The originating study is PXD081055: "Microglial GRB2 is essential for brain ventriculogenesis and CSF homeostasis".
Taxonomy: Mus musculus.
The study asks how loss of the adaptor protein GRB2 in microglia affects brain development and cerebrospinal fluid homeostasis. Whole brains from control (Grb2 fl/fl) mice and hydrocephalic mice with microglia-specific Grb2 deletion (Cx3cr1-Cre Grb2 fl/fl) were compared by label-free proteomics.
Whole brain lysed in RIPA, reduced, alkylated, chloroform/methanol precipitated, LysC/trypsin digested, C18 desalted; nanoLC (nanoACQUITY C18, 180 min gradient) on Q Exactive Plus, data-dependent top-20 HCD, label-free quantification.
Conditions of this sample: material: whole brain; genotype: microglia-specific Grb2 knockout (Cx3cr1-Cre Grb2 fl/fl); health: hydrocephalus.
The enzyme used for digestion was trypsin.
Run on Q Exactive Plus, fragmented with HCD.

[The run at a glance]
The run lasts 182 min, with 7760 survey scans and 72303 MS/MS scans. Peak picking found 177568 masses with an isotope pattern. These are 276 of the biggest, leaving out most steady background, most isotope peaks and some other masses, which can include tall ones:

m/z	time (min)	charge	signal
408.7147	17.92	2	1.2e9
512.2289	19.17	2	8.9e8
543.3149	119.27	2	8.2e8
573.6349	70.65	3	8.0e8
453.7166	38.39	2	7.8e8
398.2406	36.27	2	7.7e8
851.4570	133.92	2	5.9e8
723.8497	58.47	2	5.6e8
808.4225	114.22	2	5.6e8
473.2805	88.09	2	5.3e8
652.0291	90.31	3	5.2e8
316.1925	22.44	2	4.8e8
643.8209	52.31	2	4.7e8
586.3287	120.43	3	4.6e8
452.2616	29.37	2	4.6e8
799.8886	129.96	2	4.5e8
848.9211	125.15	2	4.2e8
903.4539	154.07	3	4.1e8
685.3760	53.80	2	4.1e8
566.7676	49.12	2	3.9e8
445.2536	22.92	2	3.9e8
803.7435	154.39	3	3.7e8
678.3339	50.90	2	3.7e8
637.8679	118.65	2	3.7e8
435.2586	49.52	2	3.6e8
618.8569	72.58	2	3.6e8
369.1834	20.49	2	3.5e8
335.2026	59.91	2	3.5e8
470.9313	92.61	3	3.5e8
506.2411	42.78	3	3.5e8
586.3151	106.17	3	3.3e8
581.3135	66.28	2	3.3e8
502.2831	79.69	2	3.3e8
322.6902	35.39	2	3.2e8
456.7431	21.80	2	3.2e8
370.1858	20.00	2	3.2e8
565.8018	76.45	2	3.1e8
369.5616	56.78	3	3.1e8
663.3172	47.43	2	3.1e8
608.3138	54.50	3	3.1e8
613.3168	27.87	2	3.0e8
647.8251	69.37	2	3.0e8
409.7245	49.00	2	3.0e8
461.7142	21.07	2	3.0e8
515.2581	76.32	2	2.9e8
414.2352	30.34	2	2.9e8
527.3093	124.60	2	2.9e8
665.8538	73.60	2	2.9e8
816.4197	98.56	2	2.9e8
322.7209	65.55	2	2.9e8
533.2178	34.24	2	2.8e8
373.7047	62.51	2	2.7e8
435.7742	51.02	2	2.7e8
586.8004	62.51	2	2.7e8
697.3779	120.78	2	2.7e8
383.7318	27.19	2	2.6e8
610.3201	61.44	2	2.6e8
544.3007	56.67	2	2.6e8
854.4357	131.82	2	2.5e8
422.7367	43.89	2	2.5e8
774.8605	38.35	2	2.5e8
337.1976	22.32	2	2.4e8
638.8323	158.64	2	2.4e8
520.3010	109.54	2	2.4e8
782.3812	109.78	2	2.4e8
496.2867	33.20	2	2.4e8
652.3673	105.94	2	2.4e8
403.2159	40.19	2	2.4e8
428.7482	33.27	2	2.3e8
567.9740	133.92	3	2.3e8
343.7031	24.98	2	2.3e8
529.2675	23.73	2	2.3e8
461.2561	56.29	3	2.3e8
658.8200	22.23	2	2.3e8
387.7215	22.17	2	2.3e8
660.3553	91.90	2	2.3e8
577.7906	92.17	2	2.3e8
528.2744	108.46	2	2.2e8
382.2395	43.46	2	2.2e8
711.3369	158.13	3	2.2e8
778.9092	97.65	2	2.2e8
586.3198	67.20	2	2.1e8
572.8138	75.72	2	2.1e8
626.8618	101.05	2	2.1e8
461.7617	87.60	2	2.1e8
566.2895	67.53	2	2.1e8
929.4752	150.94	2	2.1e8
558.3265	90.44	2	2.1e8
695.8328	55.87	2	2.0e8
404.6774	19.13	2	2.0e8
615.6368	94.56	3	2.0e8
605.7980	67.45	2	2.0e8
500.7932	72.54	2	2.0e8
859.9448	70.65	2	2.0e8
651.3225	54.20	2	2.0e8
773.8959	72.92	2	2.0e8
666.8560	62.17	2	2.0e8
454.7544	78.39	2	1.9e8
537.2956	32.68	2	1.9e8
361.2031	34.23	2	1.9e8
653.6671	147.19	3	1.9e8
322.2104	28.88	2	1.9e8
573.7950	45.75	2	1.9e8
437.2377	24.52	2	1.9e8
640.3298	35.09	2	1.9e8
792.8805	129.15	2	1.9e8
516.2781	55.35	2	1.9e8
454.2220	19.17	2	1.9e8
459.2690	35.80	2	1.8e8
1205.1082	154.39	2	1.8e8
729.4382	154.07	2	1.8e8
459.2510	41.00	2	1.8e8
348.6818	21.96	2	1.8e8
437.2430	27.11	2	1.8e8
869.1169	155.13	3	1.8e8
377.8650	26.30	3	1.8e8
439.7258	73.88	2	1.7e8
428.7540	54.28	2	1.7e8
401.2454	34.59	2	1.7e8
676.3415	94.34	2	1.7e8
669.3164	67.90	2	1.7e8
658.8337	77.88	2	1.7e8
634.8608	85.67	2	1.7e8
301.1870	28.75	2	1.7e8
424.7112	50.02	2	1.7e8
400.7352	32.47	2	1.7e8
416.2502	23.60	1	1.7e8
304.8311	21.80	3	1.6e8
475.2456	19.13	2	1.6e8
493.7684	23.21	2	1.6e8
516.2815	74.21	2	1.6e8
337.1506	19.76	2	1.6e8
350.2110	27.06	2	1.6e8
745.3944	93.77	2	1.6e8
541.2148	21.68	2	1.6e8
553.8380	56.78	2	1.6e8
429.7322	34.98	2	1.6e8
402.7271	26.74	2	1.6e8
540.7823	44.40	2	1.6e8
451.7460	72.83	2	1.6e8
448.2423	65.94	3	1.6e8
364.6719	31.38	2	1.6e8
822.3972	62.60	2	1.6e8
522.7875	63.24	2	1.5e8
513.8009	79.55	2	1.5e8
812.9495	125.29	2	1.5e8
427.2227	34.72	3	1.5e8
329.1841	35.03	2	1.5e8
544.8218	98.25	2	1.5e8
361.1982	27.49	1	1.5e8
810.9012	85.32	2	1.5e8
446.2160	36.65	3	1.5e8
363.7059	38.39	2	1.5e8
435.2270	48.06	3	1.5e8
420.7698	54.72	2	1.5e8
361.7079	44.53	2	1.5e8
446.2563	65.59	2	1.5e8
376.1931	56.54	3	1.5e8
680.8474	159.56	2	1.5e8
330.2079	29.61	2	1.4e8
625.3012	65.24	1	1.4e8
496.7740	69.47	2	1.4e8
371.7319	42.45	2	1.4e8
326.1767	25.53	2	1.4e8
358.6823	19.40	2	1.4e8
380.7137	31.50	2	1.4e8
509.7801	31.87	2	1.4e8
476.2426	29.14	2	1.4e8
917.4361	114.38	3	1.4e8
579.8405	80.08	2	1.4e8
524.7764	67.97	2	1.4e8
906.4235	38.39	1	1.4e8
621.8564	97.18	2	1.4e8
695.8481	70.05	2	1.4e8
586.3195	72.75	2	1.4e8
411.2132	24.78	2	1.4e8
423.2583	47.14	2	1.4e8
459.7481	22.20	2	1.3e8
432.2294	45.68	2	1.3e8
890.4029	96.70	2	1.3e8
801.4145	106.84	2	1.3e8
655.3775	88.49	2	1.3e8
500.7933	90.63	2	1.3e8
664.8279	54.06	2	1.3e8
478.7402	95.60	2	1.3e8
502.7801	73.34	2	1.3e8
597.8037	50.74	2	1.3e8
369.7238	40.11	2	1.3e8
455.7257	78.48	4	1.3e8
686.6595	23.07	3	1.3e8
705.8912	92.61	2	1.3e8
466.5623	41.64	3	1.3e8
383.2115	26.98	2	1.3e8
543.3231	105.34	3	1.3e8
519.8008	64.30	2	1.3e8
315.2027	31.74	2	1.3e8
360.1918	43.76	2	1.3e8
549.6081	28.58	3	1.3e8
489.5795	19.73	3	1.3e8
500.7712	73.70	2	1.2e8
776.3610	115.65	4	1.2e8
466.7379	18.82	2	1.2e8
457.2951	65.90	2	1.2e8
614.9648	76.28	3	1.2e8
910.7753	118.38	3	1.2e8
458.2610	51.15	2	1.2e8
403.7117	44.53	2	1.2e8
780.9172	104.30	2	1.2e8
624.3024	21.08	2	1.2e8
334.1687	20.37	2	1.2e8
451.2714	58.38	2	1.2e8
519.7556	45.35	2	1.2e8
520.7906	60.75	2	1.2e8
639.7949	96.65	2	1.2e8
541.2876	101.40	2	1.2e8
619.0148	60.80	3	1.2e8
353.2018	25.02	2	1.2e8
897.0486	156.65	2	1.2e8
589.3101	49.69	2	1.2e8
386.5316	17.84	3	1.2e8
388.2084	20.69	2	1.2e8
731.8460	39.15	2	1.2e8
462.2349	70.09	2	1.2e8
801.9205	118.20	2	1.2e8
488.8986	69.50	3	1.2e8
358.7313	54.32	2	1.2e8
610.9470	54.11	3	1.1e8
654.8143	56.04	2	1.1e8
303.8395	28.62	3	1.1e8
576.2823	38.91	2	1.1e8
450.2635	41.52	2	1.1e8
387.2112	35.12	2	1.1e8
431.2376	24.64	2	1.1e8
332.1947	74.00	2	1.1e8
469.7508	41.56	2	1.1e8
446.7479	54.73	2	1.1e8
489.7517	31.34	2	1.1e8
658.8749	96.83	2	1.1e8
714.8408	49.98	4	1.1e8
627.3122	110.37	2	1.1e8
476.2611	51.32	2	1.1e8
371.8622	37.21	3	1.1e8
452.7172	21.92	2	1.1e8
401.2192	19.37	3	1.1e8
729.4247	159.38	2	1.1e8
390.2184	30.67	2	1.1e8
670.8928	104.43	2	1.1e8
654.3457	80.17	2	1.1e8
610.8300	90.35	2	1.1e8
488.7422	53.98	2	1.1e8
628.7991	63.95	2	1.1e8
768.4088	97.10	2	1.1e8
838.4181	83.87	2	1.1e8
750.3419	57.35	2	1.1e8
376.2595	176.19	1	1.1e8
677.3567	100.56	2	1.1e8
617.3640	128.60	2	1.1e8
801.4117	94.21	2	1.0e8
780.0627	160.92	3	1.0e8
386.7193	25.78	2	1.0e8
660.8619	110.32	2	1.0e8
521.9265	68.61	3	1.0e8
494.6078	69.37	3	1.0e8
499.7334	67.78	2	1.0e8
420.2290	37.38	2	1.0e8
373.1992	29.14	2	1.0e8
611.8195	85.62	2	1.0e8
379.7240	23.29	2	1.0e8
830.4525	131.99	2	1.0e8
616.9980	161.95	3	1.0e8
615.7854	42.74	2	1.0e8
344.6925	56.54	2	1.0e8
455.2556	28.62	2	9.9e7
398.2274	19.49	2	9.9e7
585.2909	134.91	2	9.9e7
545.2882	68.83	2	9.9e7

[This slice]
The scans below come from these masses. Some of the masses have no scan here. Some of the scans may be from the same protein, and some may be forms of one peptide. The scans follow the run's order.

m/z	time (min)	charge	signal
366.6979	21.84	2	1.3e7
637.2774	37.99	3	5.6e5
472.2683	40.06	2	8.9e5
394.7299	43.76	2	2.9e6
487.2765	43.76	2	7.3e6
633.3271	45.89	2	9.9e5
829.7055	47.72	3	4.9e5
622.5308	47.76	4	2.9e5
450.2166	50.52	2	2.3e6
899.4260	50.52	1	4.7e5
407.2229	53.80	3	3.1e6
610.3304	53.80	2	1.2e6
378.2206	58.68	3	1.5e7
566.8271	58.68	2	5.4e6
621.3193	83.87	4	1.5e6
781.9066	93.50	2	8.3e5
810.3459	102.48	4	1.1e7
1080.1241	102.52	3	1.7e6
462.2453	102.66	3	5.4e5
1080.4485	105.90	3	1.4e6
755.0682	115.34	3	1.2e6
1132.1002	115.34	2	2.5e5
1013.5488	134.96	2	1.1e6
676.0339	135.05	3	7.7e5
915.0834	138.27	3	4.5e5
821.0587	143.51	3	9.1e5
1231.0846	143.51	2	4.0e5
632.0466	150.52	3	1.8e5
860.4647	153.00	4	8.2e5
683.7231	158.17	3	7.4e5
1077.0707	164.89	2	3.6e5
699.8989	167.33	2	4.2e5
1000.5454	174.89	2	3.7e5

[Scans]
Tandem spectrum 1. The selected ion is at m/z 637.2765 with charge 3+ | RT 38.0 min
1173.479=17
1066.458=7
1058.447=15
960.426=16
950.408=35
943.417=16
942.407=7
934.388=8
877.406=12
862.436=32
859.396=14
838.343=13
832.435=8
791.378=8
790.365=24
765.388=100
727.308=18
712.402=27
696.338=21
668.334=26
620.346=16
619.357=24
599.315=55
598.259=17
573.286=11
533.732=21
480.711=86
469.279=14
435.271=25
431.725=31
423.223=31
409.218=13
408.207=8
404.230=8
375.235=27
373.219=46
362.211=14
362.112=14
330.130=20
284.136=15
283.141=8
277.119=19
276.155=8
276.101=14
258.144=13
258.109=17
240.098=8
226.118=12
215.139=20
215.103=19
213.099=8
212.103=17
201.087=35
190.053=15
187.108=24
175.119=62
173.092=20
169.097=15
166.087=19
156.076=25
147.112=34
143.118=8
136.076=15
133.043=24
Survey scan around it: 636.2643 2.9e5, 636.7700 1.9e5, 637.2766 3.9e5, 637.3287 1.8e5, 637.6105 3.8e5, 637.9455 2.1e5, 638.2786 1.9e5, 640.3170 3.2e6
Suggested sequence: AEEAGIGDTPNQEDQAAGH, probability 0.90
Ions assigned: 156.076 = y1 | 173.092 = a2 | 201.087 = b2 | 213.099 = y2 | 284.136 = y3 | 330.130 = b3 | 533.732 = y10 2+ | 598.259 = y6 | 727.308 = y7 | 838.343 = y8-NH3 | 1066.458 = y10

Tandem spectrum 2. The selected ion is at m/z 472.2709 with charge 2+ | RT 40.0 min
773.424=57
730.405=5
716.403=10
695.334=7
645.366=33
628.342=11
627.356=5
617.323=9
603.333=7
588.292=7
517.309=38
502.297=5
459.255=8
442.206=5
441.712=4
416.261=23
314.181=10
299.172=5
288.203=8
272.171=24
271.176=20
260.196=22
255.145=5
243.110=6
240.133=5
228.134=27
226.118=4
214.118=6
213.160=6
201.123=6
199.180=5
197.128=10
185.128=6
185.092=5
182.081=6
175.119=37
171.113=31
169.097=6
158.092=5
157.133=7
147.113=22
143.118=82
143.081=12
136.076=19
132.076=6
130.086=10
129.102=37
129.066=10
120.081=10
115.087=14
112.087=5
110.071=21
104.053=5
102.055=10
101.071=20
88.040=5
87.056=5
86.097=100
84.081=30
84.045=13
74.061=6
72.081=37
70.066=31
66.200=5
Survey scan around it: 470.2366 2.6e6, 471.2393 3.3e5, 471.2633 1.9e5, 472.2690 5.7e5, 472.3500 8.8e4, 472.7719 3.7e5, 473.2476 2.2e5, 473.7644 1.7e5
Suggested sequence: GLGAQTGALR, probability 0.99
Ions assigned: 74.061 = immonium T | 84.045 = immonium Q-NH3 | 86.097 = immonium L/I | 101.071 = immonium Q | 112.087 = immonium R-NH3 | 129.066 = int. GA | 143.118 = a2 | 157.133 = int. AL-CO | 158.092 = y1-NH3 | 171.113 = b2 | 175.119 = y1 | 185.128 = int. AL | 228.134 = b3 | 271.176 = y2-NH3 | 288.203 = y2 | 299.172 = b4 | 314.181 = y6-H2O 2+ | 416.261 = y4 | 517.309 = y5 | 627.356 = y6-H2O | 628.342 = y6-NH3 | 645.366 = y6 | 716.403 = y7 | 773.424 = y8

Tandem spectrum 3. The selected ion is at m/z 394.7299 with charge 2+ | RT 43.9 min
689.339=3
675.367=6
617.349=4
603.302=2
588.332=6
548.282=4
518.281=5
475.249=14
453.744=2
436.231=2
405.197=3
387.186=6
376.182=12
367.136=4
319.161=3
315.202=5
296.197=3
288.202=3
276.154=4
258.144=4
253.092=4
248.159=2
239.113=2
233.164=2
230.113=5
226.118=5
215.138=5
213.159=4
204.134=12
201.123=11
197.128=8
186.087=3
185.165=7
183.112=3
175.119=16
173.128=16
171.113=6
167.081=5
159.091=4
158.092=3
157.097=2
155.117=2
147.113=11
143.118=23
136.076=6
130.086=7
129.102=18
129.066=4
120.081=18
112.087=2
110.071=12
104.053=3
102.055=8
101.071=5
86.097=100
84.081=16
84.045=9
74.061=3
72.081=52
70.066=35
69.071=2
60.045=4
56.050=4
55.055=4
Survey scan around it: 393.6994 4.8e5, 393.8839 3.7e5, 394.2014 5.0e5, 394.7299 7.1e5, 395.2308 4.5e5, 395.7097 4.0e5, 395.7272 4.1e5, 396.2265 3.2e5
Suggested sequence: LSIVGDGK, probability 0.99
Ions assigned: 60.045 = immonium S | 72.081 = immonium V | 84.081 = immonium K-NH3 | 86.097 = immonium L/I | 129.102 = y1-H2O | 130.086 = y1-NH3 | 147.113 = y1 | 157.097 = int. VG | 173.128 = a2 | 183.112 = b2-H2O | 185.165 = int. IV-CO | 201.123 = b2 | 204.134 = y2 | 213.159 = int. IV | 296.197 = b3-H2O | 319.161 = y3 | 376.182 = y4 | 475.249 = y5 | 588.332 = y6 | 675.367 = y7

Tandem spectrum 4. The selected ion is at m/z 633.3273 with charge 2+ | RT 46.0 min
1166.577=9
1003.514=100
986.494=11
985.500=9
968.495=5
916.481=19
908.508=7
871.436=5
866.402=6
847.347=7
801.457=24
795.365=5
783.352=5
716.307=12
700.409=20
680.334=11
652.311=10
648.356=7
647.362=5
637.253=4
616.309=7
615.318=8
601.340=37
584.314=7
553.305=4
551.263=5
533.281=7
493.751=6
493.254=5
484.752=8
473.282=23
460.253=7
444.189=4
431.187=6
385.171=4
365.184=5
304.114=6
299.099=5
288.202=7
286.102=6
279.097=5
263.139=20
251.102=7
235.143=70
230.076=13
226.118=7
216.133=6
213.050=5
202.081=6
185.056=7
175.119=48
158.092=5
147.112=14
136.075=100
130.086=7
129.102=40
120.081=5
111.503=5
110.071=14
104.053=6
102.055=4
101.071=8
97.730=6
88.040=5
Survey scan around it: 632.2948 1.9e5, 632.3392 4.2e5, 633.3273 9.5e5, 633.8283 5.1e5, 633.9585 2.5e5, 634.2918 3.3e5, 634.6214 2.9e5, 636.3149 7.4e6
Suggested sequence: VYSDTVQGQLR, probability 0.99
Ions assigned: 88.040 = immonium D | 101.071 = immonium Q | 136.075 = immonium Y | 158.092 = y1-NH3 | 175.119 = y1 | 235.143 = a2 | 251.102 = int. YS | 263.139 = b2 | 286.102 = int. SDT-H2O | 288.202 = y2 | 304.114 = int. SDT | 473.282 = y4 | 493.254 = y9-H2O 2+ | 493.751 = y9-NH3 2+ | 584.314 = y5-NH3 | 601.340 = y5 | 700.409 = y6 | 801.457 = y7 | 916.481 = y8 | 985.500 = y9-H2O | 986.494 = y9-NH3 | 1003.514 = y9 | 1166.577 = y10
Apparently also in the isolation window: SKPGAAM(ox)VEM(ox)ADGYAVDR [z=3] - 216.133 = b2 | 460.253 = y4 | 680.334 = y6 | 795.365 = y7 | 866.402 = y8

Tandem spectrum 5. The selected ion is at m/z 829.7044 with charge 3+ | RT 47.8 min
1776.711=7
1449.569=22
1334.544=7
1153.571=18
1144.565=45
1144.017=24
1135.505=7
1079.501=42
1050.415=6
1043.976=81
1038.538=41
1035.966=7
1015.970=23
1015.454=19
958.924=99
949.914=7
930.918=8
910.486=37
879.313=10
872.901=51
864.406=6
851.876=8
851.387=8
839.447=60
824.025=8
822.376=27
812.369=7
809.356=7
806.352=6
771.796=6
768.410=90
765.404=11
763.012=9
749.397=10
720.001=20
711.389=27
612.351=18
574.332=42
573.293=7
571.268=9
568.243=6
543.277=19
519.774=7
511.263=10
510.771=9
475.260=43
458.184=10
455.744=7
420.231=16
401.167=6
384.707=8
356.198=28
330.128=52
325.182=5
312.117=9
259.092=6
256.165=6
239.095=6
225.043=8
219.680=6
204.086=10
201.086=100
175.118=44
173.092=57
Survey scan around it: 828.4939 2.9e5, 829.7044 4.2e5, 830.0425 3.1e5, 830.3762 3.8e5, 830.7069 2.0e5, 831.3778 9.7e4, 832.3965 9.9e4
Compared with scan 1, this peptide measures about 577.28 Da heavier. The peaks in common include that scan's b2 and b3. Moved by the same mass, divided by the ion's charge: that scan's y10 2+ to 822.376 (y15 2+ here).
Suggested sequence: AEEAGIGDTPNQEDQAAGHVTQAR with a sodium ion in place of a proton (+21.982 Da); the site is not settled, probability 0.90
Ions assigned: 173.092 = a2 | 175.118 = y1 | 201.086 = b2 | 259.092 = int. EE | 312.117 = b3-H2O | 330.128 = b3 | 356.198 = y6 2+ | 384.707 = y7 2+ | 401.167 = b4 | 420.231 = y8 2+ | 455.744 = y9 2+ | 458.184 = b5 | 475.260 = y4 | 510.771 = y10-H2O 2+ | 511.263 = y10-NH3 2+ | 519.774 = y10 2+ | 543.277 = a6 | 571.268 = b6 | 574.332 = y5 | 711.389 = y6 | 720.001 = y21 3+ | 763.012 = y22 3+ | 768.410 = y7 | 822.376 = y15 2+ | 824.025 = precursor-NH3 3+ | 839.447 = y8 | 872.901 = y16 2+ | 910.486 = y9 | 949.914 = y18-H2O 2+ | 958.924 = y18 2+ | 1015.454 = y19 2+ | 1038.538 = y10 | 1043.976 = y20 2+ | 1079.501 = y21 2+ | 1135.505 = y22-NH3 2+ | 1144.017 = y22 2+ | 1153.571 = y11 | 1334.544 = b13 | 1449.569 = b14 | 1776.711 = b18

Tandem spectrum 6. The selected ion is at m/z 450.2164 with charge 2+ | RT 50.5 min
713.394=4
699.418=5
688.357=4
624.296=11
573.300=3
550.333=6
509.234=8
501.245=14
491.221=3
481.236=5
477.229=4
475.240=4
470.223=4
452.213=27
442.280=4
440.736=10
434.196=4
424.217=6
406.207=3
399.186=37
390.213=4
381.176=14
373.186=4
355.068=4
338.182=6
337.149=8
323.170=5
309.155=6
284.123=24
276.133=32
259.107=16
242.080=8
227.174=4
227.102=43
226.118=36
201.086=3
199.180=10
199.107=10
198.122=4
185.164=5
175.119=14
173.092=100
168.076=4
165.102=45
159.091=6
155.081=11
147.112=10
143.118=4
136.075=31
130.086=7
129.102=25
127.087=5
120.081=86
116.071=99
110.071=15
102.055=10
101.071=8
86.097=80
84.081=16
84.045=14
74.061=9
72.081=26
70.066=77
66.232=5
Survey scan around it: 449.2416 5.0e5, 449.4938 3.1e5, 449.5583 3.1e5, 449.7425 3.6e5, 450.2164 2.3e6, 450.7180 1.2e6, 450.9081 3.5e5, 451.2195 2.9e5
Suggested sequence: FQPGAPEGP, probability 0.99
Ions assigned: 70.066 = immonium P | 84.045 = immonium E-H2O | 101.071 = immonium Q | 102.055 = immonium E | 116.071 = y1 | 120.081 = immonium F | 155.081 = y2-H2O | 173.092 = y2 | 198.122 = int. QP-CO | 199.107 = int. PE-CO | 226.118 = int. QP | 227.102 = int. PE | 259.107 = b2-NH3 | 276.133 = b2 | 284.123 = y3-H2O | 323.170 = int. PGAP | 373.186 = b3 | 381.176 = y4-H2O | 399.186 = y4 | 452.213 = y5-H2O | 470.223 = y5 | 501.245 = b5 | 509.234 = y6-H2O | 624.296 = y7

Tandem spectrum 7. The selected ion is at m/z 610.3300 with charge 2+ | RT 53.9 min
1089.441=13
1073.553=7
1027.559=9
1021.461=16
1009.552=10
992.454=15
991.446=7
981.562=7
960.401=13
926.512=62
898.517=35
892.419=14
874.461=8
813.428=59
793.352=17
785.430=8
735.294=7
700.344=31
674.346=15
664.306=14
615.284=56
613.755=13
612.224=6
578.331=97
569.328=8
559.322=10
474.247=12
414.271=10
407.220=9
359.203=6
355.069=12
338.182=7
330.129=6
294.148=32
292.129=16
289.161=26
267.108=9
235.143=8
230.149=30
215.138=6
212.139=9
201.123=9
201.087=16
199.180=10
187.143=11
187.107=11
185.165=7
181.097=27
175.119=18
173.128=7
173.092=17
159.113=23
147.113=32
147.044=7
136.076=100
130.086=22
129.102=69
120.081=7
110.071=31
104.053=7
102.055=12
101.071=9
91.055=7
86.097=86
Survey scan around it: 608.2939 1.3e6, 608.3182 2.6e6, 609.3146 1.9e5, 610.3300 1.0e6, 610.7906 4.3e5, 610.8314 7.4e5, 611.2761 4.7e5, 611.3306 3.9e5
Suggested sequence: SVMRPELIM(ox)K, probability 0.99
Ions assigned: 86.097 = immonium L/I | 102.055 = immonium E | 104.053 = immonium M | 129.102 = y1-H2O | 130.086 = y1-NH3 | 147.113 = y1 | 159.113 = a2 | 187.107 = b2 | 230.149 = y2-CH4SO | 294.148 = y2 | 407.220 = b7 2+ | 474.247 = b4 | 578.331 = precursor-CH4SO 2+ | 700.344 = b6 | 785.430 = a7 | 813.428 = b7 | 898.517 = a8 | 926.512 = b8 | 1009.552 = b9-CH4SO | 1073.553 = b9

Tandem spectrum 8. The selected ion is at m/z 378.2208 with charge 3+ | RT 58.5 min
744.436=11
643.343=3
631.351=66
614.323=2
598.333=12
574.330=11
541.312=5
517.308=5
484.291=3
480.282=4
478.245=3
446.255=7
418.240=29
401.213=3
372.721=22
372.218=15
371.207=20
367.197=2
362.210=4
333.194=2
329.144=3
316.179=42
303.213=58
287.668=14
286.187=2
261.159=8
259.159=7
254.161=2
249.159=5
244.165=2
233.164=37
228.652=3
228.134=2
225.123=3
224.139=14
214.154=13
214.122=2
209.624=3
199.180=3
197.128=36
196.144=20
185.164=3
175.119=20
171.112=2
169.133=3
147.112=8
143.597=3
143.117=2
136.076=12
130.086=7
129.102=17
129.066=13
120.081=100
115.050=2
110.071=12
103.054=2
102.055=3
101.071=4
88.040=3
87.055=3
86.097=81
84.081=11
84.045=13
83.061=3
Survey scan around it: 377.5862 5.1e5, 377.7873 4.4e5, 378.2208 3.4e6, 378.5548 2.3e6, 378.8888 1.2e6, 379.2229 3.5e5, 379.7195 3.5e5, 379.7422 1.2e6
Suggested sequence: QIFLGGVDKR, probability 0.99
Ions assigned: 84.045 = immonium Q-NH3 | 84.081 = immonium K-NH3 | 86.097 = immonium L/I | 87.055 = int. GG-CO | 88.040 = immonium D | 101.071 = a1 | 115.050 = int. GG | 120.081 = immonium F | 143.117 = int. LG-CO | 143.597 = y2-NH3 2+ | 171.112 = int. LG | 175.119 = y1 | 209.624 = y3 2+ | 214.154 = a2 | 224.139 = b2-H2O | 225.123 = b2-NH3 | 228.134 = int. LGG | 233.164 = int. IF-CO | 259.159 = y4 2+ | 261.159 = int. IF | 286.187 = y2-NH3 | 287.668 = y5 2+ | 303.213 = y2 | 316.179 = y6 2+ | 329.144 = int. GGVD | 371.207 = b3-H2O | 372.218 = precursor-H2O 3+ | 372.721 = y7 2+ | 401.213 = y3-NH3 | 418.240 = y3 | 446.255 = y8 2+ | 484.291 = b4-H2O | 517.308 = y4 | 541.312 = b5-H2O | 574.330 = y5 | 598.333 = b6-H2O | 614.323 = y6-NH3 | 631.351 = y6 | 744.436 = y7

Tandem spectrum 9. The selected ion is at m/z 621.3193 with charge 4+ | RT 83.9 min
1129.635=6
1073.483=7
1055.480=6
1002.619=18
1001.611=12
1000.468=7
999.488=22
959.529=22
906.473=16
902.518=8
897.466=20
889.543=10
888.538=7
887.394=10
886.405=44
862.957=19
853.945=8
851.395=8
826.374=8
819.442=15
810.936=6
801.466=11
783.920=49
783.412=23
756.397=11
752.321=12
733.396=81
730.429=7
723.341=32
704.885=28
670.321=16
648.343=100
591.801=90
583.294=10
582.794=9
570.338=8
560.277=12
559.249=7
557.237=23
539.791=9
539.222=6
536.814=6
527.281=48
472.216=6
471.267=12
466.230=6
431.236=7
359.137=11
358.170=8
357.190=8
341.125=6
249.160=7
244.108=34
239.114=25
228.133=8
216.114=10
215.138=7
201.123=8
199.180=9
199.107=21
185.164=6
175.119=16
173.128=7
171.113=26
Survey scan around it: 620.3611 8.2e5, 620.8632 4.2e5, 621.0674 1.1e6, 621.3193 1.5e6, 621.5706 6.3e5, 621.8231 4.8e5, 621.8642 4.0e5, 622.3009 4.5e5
Suggested sequence: unknown

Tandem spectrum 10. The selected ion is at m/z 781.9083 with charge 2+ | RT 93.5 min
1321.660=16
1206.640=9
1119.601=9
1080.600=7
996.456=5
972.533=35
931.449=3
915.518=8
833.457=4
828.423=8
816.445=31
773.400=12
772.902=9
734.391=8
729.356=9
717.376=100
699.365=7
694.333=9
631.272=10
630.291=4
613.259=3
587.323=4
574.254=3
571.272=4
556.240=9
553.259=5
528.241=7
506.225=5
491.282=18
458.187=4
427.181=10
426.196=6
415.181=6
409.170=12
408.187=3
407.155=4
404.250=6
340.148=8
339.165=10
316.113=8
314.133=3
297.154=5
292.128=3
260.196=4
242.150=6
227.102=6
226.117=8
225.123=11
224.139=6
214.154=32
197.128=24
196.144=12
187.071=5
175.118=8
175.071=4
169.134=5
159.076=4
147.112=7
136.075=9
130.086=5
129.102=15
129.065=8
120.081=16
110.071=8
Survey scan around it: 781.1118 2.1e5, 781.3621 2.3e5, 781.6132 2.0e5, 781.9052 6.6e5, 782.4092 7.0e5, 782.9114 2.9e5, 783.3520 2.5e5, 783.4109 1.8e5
Suggested sequence: QIDSFGVVPESGSLK, probability 0.99
Ions assigned: 120.081 = immonium F | 129.102 = y1-H2O | 130.086 = y1-NH3 | 147.112 = y1 | 169.134 = int. VP-CO | 197.128 = int. VP | 214.154 = a2 | 224.139 = b2-H2O | 225.123 = b2-NH3 | 227.102 = int. PE | 242.150 = b2 | 260.196 = y2 | 292.128 = int. SFG | 314.133 = int. PES | 339.165 = b3-H2O | 340.148 = b3-NH3 | 404.250 = y4 | 407.155 = int. DSFG | 426.196 = b4-H2O | 427.181 = b4-NH3 | 458.187 = int. PESGS | 491.282 = y5 | 571.272 = int. PESGSL | 574.254 = b5-NH3 | 630.291 = b6-H2O | 631.272 = b6-NH3 | 699.365 = y7-H2O | 717.376 = y7 | 729.356 = b7-H2O | 772.902 = precursor-H2O 2+ | 773.400 = precursor-H2O 2+ isotope | 816.445 = y8 | 828.423 = b8-H2O | 915.518 = y9 | 972.533 = y10 | 1119.601 = y11 | 1206.640 = y12 | 1321.660 = y13

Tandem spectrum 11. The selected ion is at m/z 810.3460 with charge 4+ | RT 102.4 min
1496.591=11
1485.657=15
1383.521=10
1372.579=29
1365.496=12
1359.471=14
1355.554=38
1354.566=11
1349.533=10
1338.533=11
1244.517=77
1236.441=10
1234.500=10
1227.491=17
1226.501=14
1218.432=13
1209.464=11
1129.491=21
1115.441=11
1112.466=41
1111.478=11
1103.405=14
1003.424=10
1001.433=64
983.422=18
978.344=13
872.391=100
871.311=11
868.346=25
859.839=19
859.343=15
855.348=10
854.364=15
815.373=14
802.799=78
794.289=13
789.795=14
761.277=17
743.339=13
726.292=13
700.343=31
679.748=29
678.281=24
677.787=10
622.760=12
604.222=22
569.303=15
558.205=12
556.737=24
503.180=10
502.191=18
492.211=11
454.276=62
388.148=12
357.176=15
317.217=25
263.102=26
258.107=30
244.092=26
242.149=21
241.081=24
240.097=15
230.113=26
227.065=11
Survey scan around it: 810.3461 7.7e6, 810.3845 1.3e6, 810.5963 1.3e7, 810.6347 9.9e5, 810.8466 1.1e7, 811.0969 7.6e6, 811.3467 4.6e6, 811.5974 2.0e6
Suggested sequence: QEFDTMEDHAGDYTLLQDQEGDMDHGLK, probability 0.90
Ions assigned: 230.113 = a2 | 240.097 = b2-H2O | 241.081 = b2-NH3 | 242.149 = int. LQ | 244.092 = int. QD | 258.107 = b2 | 263.102 = int. FD | 317.217 = y3 | 357.176 = int. LQD | 388.148 = b3-NH3 | 454.276 = y4 | 492.211 = y9-H2O 2+ | 502.191 = b4-H2O | 503.180 = b4-NH3 | 556.737 = y10-NH3 2+ | 558.205 = b9-H2O 2+ | 569.303 = y5 | 604.222 = b5-NH3 | 622.760 = y11 2+ | 677.787 = y12-H2O 2+ | 678.281 = y12-NH3 2+ | 679.748 = b12-H2O 2+ | 700.343 = y6 | 743.339 = y13 2+ | 761.277 = b13-H2O 2+ | 815.373 = y7 | 868.346 = b15-H2O 2+ | 872.391 = y8 | 978.344 = b8-H2O | 983.422 = y9-H2O | 1001.433 = y9 | 1111.478 = y10-H2O | 1112.466 = y10-NH3 | 1129.491 = y10 | 1226.501 = y11-H2O | 1227.491 = y11-NH3 | 1244.517 = y11 | 1354.566 = y12-H2O | 1355.554 = y12-NH3 | 1359.471 = b12-NH3 | 1372.579 = y12 | 1485.657 = y13

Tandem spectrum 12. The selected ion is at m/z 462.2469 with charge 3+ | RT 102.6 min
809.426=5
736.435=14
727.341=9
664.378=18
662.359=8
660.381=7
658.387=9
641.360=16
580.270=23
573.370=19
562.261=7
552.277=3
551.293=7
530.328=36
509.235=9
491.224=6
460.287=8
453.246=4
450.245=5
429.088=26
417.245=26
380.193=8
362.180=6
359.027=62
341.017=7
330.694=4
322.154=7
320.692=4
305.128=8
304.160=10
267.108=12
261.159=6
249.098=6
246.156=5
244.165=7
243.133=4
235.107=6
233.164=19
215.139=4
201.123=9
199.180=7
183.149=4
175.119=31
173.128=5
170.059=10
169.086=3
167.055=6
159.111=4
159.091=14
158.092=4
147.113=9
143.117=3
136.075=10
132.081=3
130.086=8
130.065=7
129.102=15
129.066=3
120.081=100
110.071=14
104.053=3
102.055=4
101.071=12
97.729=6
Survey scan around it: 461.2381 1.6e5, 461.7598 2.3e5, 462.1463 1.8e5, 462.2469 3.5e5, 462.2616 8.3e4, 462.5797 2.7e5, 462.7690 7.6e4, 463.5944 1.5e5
Suggested sequence: EHLEAFQLLER, probability 0.99
Ions assigned: 101.071 = immonium Q | 102.055 = a1 | 110.071 = immonium H | 120.081 = immonium F | 158.092 = y1-NH3 | 175.119 = y1 | 215.139 = int. LE-CO | 243.133 = int. LE | 249.098 = b2-H2O | 267.108 = b2 | 304.160 = y2 | 320.692 = y5-H2O 2+ | 362.180 = b3-H2O | 380.193 = b3 | 417.245 = y3 | 491.224 = b4-H2O | 509.235 = b4 | 530.328 = y4 | 552.277 = a5 | 562.261 = b5-H2O | 580.270 = b5 | 641.360 = y5-NH3 | 658.387 = y5 | 727.341 = b6

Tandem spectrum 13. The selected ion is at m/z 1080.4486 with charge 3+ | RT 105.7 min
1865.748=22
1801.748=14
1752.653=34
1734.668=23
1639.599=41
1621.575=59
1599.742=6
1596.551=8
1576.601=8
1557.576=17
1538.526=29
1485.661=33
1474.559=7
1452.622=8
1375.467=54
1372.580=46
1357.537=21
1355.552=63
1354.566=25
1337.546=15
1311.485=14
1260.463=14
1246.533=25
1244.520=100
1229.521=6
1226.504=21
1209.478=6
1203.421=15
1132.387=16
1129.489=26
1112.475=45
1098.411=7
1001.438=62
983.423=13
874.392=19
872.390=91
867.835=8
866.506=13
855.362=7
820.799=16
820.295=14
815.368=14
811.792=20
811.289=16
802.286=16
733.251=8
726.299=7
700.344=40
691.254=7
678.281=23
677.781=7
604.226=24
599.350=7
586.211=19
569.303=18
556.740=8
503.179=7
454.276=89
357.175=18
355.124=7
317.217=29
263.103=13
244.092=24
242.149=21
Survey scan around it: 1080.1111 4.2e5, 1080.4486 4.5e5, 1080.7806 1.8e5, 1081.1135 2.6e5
Against scan 11, this peptide measures about 0.97 Da heavier. Recurring here: scan 11's y6, y7, y8, y9, y10, y11, y12 and y13.
Suggested sequence: Q(deam)EFDTMEDHAGDYTLLQDQEGDMDHGLK, probability 0.65 or QEFDTMEDHAGDYTLLQDQEGDMDHGLK at M+1, probability 0.20
Ions assigned under the best match: 242.149 = int. LQ | 244.092 = int. QD | 263.103 = int. FD | 317.217 = y3 | 357.175 = int. LQD | 454.276 = y4 | 503.179 = b4-H2O | 556.740 = y10-NH3 2+ | 569.303 = y5 | 604.226 = b5-H2O | 677.781 = y12-H2O 2+ | 678.281 = y12-NH3 2+ | 700.344 = y6 | 815.368 = y7 | 855.362 = y8-NH3 | 872.390 = y8 | 983.423 = y9-H2O | 1001.438 = y9 | 1112.475 = y10-NH3 | 1129.489 = y10 | 1226.504 = y11-H2O | 1244.520 = y11 | 1354.566 = y12-H2O | 1355.552 = y12-NH3 | 1372.580 = y12 | 1485.661 = y13

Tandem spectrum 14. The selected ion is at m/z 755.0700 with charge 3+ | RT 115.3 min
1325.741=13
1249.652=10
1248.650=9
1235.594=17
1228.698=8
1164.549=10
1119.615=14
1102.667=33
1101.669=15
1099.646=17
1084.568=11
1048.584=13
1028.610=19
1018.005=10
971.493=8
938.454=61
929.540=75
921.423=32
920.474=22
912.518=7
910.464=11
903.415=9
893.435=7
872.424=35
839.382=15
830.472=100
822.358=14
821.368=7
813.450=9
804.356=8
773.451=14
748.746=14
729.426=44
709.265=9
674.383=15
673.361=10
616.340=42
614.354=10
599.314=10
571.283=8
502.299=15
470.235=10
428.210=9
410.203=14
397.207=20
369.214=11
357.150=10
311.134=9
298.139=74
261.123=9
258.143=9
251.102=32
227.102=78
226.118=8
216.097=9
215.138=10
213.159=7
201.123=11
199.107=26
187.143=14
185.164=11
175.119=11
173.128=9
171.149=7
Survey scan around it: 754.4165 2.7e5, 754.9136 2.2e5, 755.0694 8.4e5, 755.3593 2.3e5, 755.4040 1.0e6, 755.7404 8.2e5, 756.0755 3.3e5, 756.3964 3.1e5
Suggested sequence: VLNGPDGEGVPEAVVTLNNQIK, probability 0.99
Ions assigned: 173.128 = int. VT-CO | 185.164 = a2 | 187.143 = int. TL-CO | 199.107 = int. PE-CO | 201.123 = int. VT | 213.159 = b2 | 215.138 = int. TL | 227.102 = int. PE | 298.139 = int. PEA | 357.150 = int. NNQ | 397.207 = int. VPEA | 470.235 = int. LNNQ | 502.299 = y4 | 599.314 = y5-NH3 | 616.340 = y5 | 729.426 = y6 | 813.450 = y7-NH3 | 821.368 = b9-H2O | 822.358 = b9-NH3 | 830.472 = y7 | 839.382 = b9 | 910.464 = a10 | 912.518 = y8-NH3 | 921.423 = b10-NH3 | 929.540 = y8 | 938.454 = b10 | 1028.610 = y9 | 1099.646 = y10 | 1164.549 = b12 | 1228.698 = y11 | 1235.594 = b13 | 1325.741 = y12

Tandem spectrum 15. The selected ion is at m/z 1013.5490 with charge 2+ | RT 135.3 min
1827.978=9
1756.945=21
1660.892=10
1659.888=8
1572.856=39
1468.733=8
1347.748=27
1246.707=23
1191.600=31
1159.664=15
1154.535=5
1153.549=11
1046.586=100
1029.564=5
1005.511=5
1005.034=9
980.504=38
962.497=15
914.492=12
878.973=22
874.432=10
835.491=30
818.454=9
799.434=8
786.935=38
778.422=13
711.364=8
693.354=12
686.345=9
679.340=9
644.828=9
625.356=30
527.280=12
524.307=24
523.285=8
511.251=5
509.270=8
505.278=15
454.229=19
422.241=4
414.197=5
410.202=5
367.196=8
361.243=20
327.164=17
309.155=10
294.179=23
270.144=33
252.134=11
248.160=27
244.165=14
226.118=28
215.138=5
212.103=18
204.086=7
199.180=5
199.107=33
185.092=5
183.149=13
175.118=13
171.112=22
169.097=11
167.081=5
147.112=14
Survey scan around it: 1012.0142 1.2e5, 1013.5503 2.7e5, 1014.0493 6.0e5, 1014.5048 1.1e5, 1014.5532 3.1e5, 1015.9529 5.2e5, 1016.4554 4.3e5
Suggested sequence: TPAPSPQTSLPNPITYLTK, probability 0.99
Ions assigned: 147.112 = y1 | 167.081 = int. PS-H2O | 169.097 = int. PA | 171.112 = a2 | 185.092 = int. PS | 199.107 = b2 | 212.103 = int. PN | 215.138 = int. IT | 226.118 = int. PQ | 248.160 = y2 | 252.134 = b3-H2O | 270.144 = b3 | 309.155 = int. PNP | 327.164 = int. PQT | 361.243 = y3 | 367.196 = b4 | 410.202 = int. PSPQ | 414.197 = int. SPQT | 422.241 = int. LPNP | 454.229 = b5 | 511.251 = int. PSPQT | 523.285 = int. PNPIT | 524.307 = y4 | 527.280 = int. PQTSL | 625.356 = y5 | 679.340 = b7 | 686.345 = int. PNPITY | 778.422 = y14-NH3 2+ | 786.935 = y14 2+ | 835.491 = y7 | 878.973 = y16 2+ | 914.492 = y17 2+ | 962.497 = b10-H2O | 980.504 = b10 | 1005.034 = precursor-NH3 2+ | 1029.564 = y9-NH3 | 1046.586 = y9 | 1159.664 = y10 | 1191.600 = b12 | 1246.707 = y11 | 1347.748 = y12 | 1572.856 = y14 | 1659.888 = y15 | 1660.892 = y15 isotope | 1756.945 = y16 | 1827.978 = y17

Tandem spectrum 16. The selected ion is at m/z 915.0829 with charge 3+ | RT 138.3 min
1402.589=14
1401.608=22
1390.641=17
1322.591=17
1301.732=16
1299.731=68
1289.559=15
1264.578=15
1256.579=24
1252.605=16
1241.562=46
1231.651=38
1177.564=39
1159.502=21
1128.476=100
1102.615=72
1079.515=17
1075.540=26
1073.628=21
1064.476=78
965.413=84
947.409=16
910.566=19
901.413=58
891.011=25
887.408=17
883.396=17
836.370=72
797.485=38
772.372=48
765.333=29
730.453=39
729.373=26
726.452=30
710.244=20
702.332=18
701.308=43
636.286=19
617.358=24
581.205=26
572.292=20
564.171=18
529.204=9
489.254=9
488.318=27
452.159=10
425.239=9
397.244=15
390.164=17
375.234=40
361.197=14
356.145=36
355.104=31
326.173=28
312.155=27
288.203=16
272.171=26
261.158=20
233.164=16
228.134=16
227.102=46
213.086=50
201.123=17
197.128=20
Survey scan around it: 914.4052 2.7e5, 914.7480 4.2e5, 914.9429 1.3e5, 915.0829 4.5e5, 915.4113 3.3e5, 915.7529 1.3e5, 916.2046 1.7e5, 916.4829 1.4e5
Suggested sequence: VPDITECKEGDVLCIYEAEM(ox)QWR, probability 0.99
Ions assigned: 197.128 = b2 | 312.155 = b3 | 326.173 = int. PDI | 361.197 = y2 | 397.244 = a4 | 425.239 = b4 | 489.254 = y3 | 572.292 = y4-CH4SO | 636.286 = y4 | 765.333 = y5 | 772.372 = y6-CH4SO | 836.370 = y6 | 901.413 = y7-CH4SO | 947.409 = y7-H2O | 965.413 = y7 | 1064.476 = y8-CH4SO | 1128.476 = y8 | 1177.564 = y9-CH4SO | 1241.562 = y9 | 1322.591 = y22 2+

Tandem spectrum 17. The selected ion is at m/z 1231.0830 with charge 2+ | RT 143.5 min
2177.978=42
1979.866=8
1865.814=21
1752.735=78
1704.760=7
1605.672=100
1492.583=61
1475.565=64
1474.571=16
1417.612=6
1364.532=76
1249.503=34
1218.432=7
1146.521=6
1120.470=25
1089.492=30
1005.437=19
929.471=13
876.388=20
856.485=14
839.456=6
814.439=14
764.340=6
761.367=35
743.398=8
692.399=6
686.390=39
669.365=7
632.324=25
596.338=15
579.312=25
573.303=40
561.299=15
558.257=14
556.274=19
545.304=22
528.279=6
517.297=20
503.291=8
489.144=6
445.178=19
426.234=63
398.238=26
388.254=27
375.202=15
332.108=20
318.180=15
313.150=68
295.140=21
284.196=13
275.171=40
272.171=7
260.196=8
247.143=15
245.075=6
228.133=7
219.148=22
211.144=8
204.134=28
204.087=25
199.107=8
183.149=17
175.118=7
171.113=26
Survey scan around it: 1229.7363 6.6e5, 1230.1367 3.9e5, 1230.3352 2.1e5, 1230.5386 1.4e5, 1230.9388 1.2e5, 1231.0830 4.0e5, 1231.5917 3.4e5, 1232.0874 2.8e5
Suggested sequence: GIIPTNLFLQDEDEDEDELAGK, probability 0.99
Ions assigned: 171.113 = b2 | 183.149 = int. IP-CO | 199.107 = int. PT | 204.134 = y2 | 211.144 = int. IP | 228.133 = int. NL | 245.075 = int. DE | 275.171 = y3 | 284.196 = b3 | 295.140 = int. PTN-H2O | 313.150 = int. PTN | 375.202 = int. NLF | 388.254 = y4 | 426.234 = int. IPTN | 489.144 = int. DEDE | 517.297 = y5 | 573.303 = int. PTNLF | 579.312 = b6-NH3 | 596.338 = b6 | 632.324 = y6 | 686.390 = int. PTNLFL | 692.399 = b7-NH3 | 761.367 = y7 | 839.456 = b8-NH3 | 856.485 = b8 | 876.388 = y8 | 1005.437 = y9 | 1089.492 = y19 2+ | 1120.470 = y10 | 1249.503 = y11 | 1364.532 = y12 | 1474.571 = y13-H2O | 1475.565 = y13-NH3 | 1492.583 = y13 | 1605.672 = y14 | 1752.735 = y15 | 1865.814 = y16 | 1979.866 = y17 | 2177.978 = y19

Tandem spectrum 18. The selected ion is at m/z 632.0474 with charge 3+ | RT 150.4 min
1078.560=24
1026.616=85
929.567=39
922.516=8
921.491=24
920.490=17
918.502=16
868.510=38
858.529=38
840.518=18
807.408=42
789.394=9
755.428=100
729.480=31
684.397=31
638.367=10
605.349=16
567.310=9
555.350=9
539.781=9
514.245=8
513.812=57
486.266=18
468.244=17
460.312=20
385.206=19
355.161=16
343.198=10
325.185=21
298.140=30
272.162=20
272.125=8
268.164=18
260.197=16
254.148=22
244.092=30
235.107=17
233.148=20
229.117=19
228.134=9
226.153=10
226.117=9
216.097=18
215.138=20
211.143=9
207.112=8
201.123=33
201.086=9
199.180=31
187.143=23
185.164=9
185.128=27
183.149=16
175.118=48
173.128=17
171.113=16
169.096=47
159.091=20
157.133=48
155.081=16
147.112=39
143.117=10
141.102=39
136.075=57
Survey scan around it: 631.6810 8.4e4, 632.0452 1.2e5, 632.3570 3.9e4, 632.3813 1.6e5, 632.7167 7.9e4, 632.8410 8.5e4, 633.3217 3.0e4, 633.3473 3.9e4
Suggested sequence: KIEIAEAIPAEGLVSILK, probability 0.99
Ions assigned: 147.112 = y1 | 187.143 = y3 2+ | 260.197 = y2 | 272.125 = int. AEA | 298.140 = int. PAE | 355.161 = int. PAEG | 385.206 = int. IAEA | 460.312 = y4 | 468.244 = int. PAEGL | 513.812 = y10 2+ | 555.350 = b5 | 567.310 = int. PAEGLV | 684.397 = b6 | 729.480 = y7 | 755.428 = b7 | 840.518 = y8-H2O | 858.529 = y8 | 868.510 = b8 | 929.567 = y9 | 1026.616 = y10

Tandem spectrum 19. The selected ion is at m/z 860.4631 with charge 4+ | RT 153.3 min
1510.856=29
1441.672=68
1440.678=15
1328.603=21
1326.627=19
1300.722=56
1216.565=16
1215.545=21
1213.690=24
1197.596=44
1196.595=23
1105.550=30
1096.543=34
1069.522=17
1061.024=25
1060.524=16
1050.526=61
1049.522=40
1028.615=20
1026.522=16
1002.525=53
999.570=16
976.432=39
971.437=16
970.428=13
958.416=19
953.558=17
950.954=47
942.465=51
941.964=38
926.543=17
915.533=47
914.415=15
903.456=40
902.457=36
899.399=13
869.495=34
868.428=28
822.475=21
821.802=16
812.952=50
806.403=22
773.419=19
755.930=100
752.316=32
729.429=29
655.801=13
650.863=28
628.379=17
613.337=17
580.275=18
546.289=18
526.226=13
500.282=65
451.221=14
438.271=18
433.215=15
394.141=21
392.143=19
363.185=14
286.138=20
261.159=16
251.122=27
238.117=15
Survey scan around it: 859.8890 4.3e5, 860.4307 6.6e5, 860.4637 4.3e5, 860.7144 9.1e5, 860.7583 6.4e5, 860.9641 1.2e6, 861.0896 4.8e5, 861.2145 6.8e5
Suggested sequence: YSVTGPGADQPPTGIFIINPISGQLSVTKPLDR, probability 0.90
Ions assigned: 438.271 = int. IINP | 451.221 = b4 | 500.282 = y4 | 613.337 = int. PPTGIF | 628.379 = y5 | 650.863 = y12 2+ | 729.429 = y6 | 755.930 = y14 2+ | 812.952 = y15 2+ | 821.802 = y23 3+ | 869.495 = y16 2+ | 915.533 = y8 | 958.416 = b10-H2O | 976.432 = b10 | 999.570 = y18 2+ | 1028.615 = y9 | 1213.690 = y11 | 1300.722 = y12 | 1328.603 = b14 | 1510.856 = y14

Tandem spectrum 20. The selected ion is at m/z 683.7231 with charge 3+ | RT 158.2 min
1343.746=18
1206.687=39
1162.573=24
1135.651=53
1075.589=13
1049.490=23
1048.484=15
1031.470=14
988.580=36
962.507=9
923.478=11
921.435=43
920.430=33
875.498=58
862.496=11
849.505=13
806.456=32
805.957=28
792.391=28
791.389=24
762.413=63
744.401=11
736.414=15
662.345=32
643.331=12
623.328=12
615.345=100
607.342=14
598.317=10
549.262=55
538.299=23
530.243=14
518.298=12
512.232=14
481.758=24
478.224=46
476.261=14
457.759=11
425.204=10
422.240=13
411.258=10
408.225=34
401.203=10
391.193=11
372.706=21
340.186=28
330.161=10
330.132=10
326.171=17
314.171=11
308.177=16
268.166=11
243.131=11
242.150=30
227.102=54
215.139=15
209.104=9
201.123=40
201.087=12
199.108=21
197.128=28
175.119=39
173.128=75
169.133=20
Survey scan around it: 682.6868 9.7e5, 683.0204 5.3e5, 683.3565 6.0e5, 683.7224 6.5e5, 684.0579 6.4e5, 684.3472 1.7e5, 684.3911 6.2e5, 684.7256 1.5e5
Suggested sequence: VPELPVAHAFLLFPTIER, probability 0.99
Ions assigned: 169.133 = a2 | 175.119 = y1 | 197.128 = b2 | 268.166 = int. PVA | 308.177 = y5 2+ | 326.171 = b3 | 340.186 = int. PEL | 372.706 = y6-H2O 2+ | 422.240 = b8 2+ | 457.759 = b9 2+ | 476.261 = int. PVAHA | 518.298 = y4 | 598.317 = y5-NH3 | 607.342 = int. PELPVA | 615.345 = y5 | 623.328 = int. PVAHAF | 744.401 = y6-H2O | 762.413 = y6 | 805.957 = y14 2+ | 806.456 = y14 2+ isotope | 862.496 = y15 2+ | 875.498 = y7 | 988.580 = y8 | 1135.651 = y9 | 1206.687 = y10 | 1343.746 = y11
Apparently also in the isolation window: SLEAEILQLQEELASSER [z=3] - 201.123 = b2 | 391.193 = y3 | 401.203 = b4 | 478.224 = y4 | 530.243 = b5 | 549.262 = y5 | 643.331 = b6 | 662.345 = y6 | 791.389 = y7 | 920.430 = y8 | 1048.484 = y9

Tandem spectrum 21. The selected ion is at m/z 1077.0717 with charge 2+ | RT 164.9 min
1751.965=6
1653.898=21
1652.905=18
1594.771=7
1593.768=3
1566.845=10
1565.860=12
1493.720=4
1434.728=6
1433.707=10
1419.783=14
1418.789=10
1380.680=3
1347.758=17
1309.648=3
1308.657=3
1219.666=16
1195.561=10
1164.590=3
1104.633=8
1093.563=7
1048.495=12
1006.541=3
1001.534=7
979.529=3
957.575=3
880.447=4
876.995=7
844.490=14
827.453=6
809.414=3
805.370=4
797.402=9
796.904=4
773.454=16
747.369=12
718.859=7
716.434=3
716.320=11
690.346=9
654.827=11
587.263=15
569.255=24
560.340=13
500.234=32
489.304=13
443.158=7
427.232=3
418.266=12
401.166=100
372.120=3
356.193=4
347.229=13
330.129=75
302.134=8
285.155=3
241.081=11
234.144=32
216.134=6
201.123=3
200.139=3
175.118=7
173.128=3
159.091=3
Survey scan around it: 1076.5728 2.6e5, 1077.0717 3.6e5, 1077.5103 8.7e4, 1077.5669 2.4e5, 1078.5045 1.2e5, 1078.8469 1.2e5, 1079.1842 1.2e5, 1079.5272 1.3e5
Suggested sequence: (carb)-TDAAVSFAKDFLAGGVAAAISK, probability 0.75
Ions assigned: 216.134 = y2-H2O | 234.144 = y2 | 285.155 = int. AGGV | 347.229 = y3 | 418.266 = y4 | 489.304 = y5 | 560.340 = y6 | 716.434 = y8 | 773.454 = y9 | 797.402 = b16 2+ | 827.453 = y10-NH3 | 844.490 = y10 | 957.575 = y11 | 1104.633 = y12 | 1219.666 = y13 | 1309.648 = b12 | 1347.758 = y14 | 1380.680 = b13 | 1418.789 = y15 | 1419.783 = y15 isotope | 1565.860 = y16 | 1593.768 = b16 | 1652.905 = y17 | 1653.898 = y17 isotope | 1751.965 = y18

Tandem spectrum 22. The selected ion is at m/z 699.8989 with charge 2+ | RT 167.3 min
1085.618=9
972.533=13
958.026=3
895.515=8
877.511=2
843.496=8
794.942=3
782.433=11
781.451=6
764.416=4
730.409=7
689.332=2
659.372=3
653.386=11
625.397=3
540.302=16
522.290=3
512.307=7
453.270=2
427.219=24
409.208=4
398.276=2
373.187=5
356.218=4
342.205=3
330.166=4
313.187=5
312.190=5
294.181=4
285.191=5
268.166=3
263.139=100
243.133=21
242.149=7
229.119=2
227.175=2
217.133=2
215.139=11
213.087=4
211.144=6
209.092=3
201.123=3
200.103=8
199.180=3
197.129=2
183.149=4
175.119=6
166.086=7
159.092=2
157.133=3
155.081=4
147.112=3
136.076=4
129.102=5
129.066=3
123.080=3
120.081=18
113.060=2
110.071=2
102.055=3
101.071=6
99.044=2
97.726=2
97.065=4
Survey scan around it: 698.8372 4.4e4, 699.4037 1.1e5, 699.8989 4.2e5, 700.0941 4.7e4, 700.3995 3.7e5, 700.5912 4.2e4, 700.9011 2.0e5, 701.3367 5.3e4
Suggested sequence: LELPLTDILQPF, probability 0.99
Ions assigned: 101.071 = immonium Q | 102.055 = immonium E | 120.081 = immonium F | 166.086 = y1 | 183.149 = int. LP-CO | 199.180 = int. IL-CO | 201.123 = int. DI-CO | 211.144 = int. LP | 215.139 = a2 | 227.175 = int. IL | 229.119 = int. DI | 242.149 = int. LQ | 243.133 = b2 | 263.139 = y2 | 294.181 = int. PLT-H2O | 312.190 = int. PLT | 330.166 = int. LTD | 342.205 = int. DIL | 356.218 = b3 | 373.187 = y3-H2O | 427.219 = int. PLTD | 453.270 = b4 | 540.302 = int. PLTDI | 653.386 = int. PLTDIL | 764.416 = b7-H2O | 782.433 = b7 | 877.511 = b8-H2O | 895.515 = b8

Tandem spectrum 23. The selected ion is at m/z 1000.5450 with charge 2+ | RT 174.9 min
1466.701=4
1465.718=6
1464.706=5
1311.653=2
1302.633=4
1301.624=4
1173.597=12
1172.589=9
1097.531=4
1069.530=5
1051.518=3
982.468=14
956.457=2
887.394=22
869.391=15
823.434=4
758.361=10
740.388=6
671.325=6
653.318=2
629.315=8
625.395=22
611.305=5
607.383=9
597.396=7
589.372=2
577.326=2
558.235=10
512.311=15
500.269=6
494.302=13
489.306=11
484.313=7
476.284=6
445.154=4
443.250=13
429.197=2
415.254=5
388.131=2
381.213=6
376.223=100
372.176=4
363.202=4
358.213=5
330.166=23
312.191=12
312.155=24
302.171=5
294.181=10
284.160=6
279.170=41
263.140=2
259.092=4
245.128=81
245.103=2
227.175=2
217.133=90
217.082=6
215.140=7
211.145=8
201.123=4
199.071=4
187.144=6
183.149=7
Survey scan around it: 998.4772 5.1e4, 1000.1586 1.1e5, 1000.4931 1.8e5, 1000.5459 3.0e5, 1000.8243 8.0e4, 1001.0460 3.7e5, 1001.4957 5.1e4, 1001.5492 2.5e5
Suggested sequence: DTLLGEEELPLTSLLPFL, probability 0.99
Ions assigned: 183.149 = int. LP-CO | 187.144 = int. TL-CO | 199.071 = b2-H2O | 201.123 = int. SL | 211.145 = int. LP | 215.140 = int. TL | 217.082 = b2 | 217.133 = int. PF-CO | 227.175 = int. LL | 245.128 = int. PF | 259.092 = int. EE | 279.170 = y2 | 294.181 = int. PLT-H2O | 302.171 = a3 | 312.155 = b3-H2O | 312.191 = int. PLT | 330.166 = b3 | 358.213 = y3-H2O | 372.176 = int. EEL | 376.223 = y3 | 415.254 = a4 | 429.197 = int. LGEE | 443.250 = b4 | 445.154 = int. GEEE | 489.306 = y4 | 500.269 = b5 | 512.311 = int. PLTSL | 611.305 = b6-H2O | 625.395 = int. PLTSLL | 629.315 = b6 | 758.361 = b7 | 869.391 = b8-H2O | 887.394 = b8 | 982.468 = b9-H2O | 1097.531 = b10 | 1311.653 = b12

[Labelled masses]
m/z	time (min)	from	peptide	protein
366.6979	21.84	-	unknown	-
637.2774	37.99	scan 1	AEEAGIGDTPNQEDQAAGH	Mapt
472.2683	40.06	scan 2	GLGAQTGALR	Dip2a
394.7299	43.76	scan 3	LSIVGDGK	Gria3
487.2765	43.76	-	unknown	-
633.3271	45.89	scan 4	VYSDTVQGQLR	Nfasc
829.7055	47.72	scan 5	AEEAGIGDTPNQEDQAAGHVTQAR and a sodium ion in place of a proton (+21.982 Da), position not fixed by the fragments	a variant or close relative of Mapt
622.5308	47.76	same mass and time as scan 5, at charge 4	AEEAGIGDTPNQEDQAAGHVTQAR, carrying a sodium ion in place of a proton (+21.982 Da) at an undetermined site	a variant or close relative of Mapt
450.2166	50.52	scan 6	FQPGAPEGP	Mapk3
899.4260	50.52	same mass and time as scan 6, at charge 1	FQPGAPEGP	Mapk3
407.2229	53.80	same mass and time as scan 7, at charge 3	SVMRPELIM(ox)K	Atp6v0c
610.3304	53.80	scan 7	SVMRPELIM(ox)K	Atp6v0c
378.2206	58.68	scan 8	QIFLGGVDKR	Slc25a5
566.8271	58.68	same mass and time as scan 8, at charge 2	QIFLGGVDKR	Slc25a5
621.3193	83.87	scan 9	unknown	-
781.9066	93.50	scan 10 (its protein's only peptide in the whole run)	QIDSFGVVPESGSLK	Rab11fip2 (rests on one peptide)
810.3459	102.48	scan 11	QEFDTMEDHAGDYTLLQDQEGDMDHGLK	Mapt
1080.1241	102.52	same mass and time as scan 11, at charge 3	QEFDTMEDHAGDYTLLQDQEGDMDHGLK	Mapt
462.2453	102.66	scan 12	EHLEAFQLLER	Th
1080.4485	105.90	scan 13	Q(deam)EFDTMEDHAGDYTLLQDQEGDMDHGLK (modification uncertain)	Mapt
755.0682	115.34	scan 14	VLNGPDGEGVPEAVVTLNNQIK	Nomo1
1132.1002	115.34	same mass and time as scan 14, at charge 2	VLNGPDGEGVPEAVVTLNNQIK	Nomo1
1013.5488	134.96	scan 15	TPAPSPQTSLPNPITYLTK	Ndufb10
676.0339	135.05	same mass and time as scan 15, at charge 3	TPAPSPQTSLPNPITYLTK	Ndufb10
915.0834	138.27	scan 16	VPDITECKEGDVLCIYEAEM(ox)QWR	Ndufb10
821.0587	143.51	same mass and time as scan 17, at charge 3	GIIPTNLFLQDEDEDEDELAGK	Wfs1
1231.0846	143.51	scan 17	GIIPTNLFLQDEDEDEDELAGK	Wfs1
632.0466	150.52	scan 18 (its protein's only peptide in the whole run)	KIEIAEAIPAEGLVSILK	Cnst (rests on one peptide)
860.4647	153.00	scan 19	YSVTGPGADQPPTGIFIINPISGQLSVTKPLDR	Cdh2
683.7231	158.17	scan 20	VPELPVAHAFLLFPTIER	Ldah
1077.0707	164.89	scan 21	(carb)-TDAAVSFAKDFLAGGVAAAISK (uncertain)	Slc25a5, if the peptide is right
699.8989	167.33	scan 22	LELPLTDILQPF	Ldah
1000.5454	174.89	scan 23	DTLLGEEELPLTSLLPFL	C2cd4c

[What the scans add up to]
- Scans 1, 5, 11 and 13: 3 peptides of Microtubule-associated protein tau (Mapt, P10637) or of its close relatives.
- Scans 15 and 16: 2 peptides of NADH dehydrogenase [ubiquinone] 1 beta subcomplex subunit 10 (Ndufb10, Q9DCS9). These scans cover residues 17-35 and 71-93 of its 176 residues.
- Scans 20 and 22: 2 peptides of Lipid droplet-associated hydrolase (Ldah, A0AAR0Q0P9). These scans cover residues 153-170 and 222-233 of its 326 residues.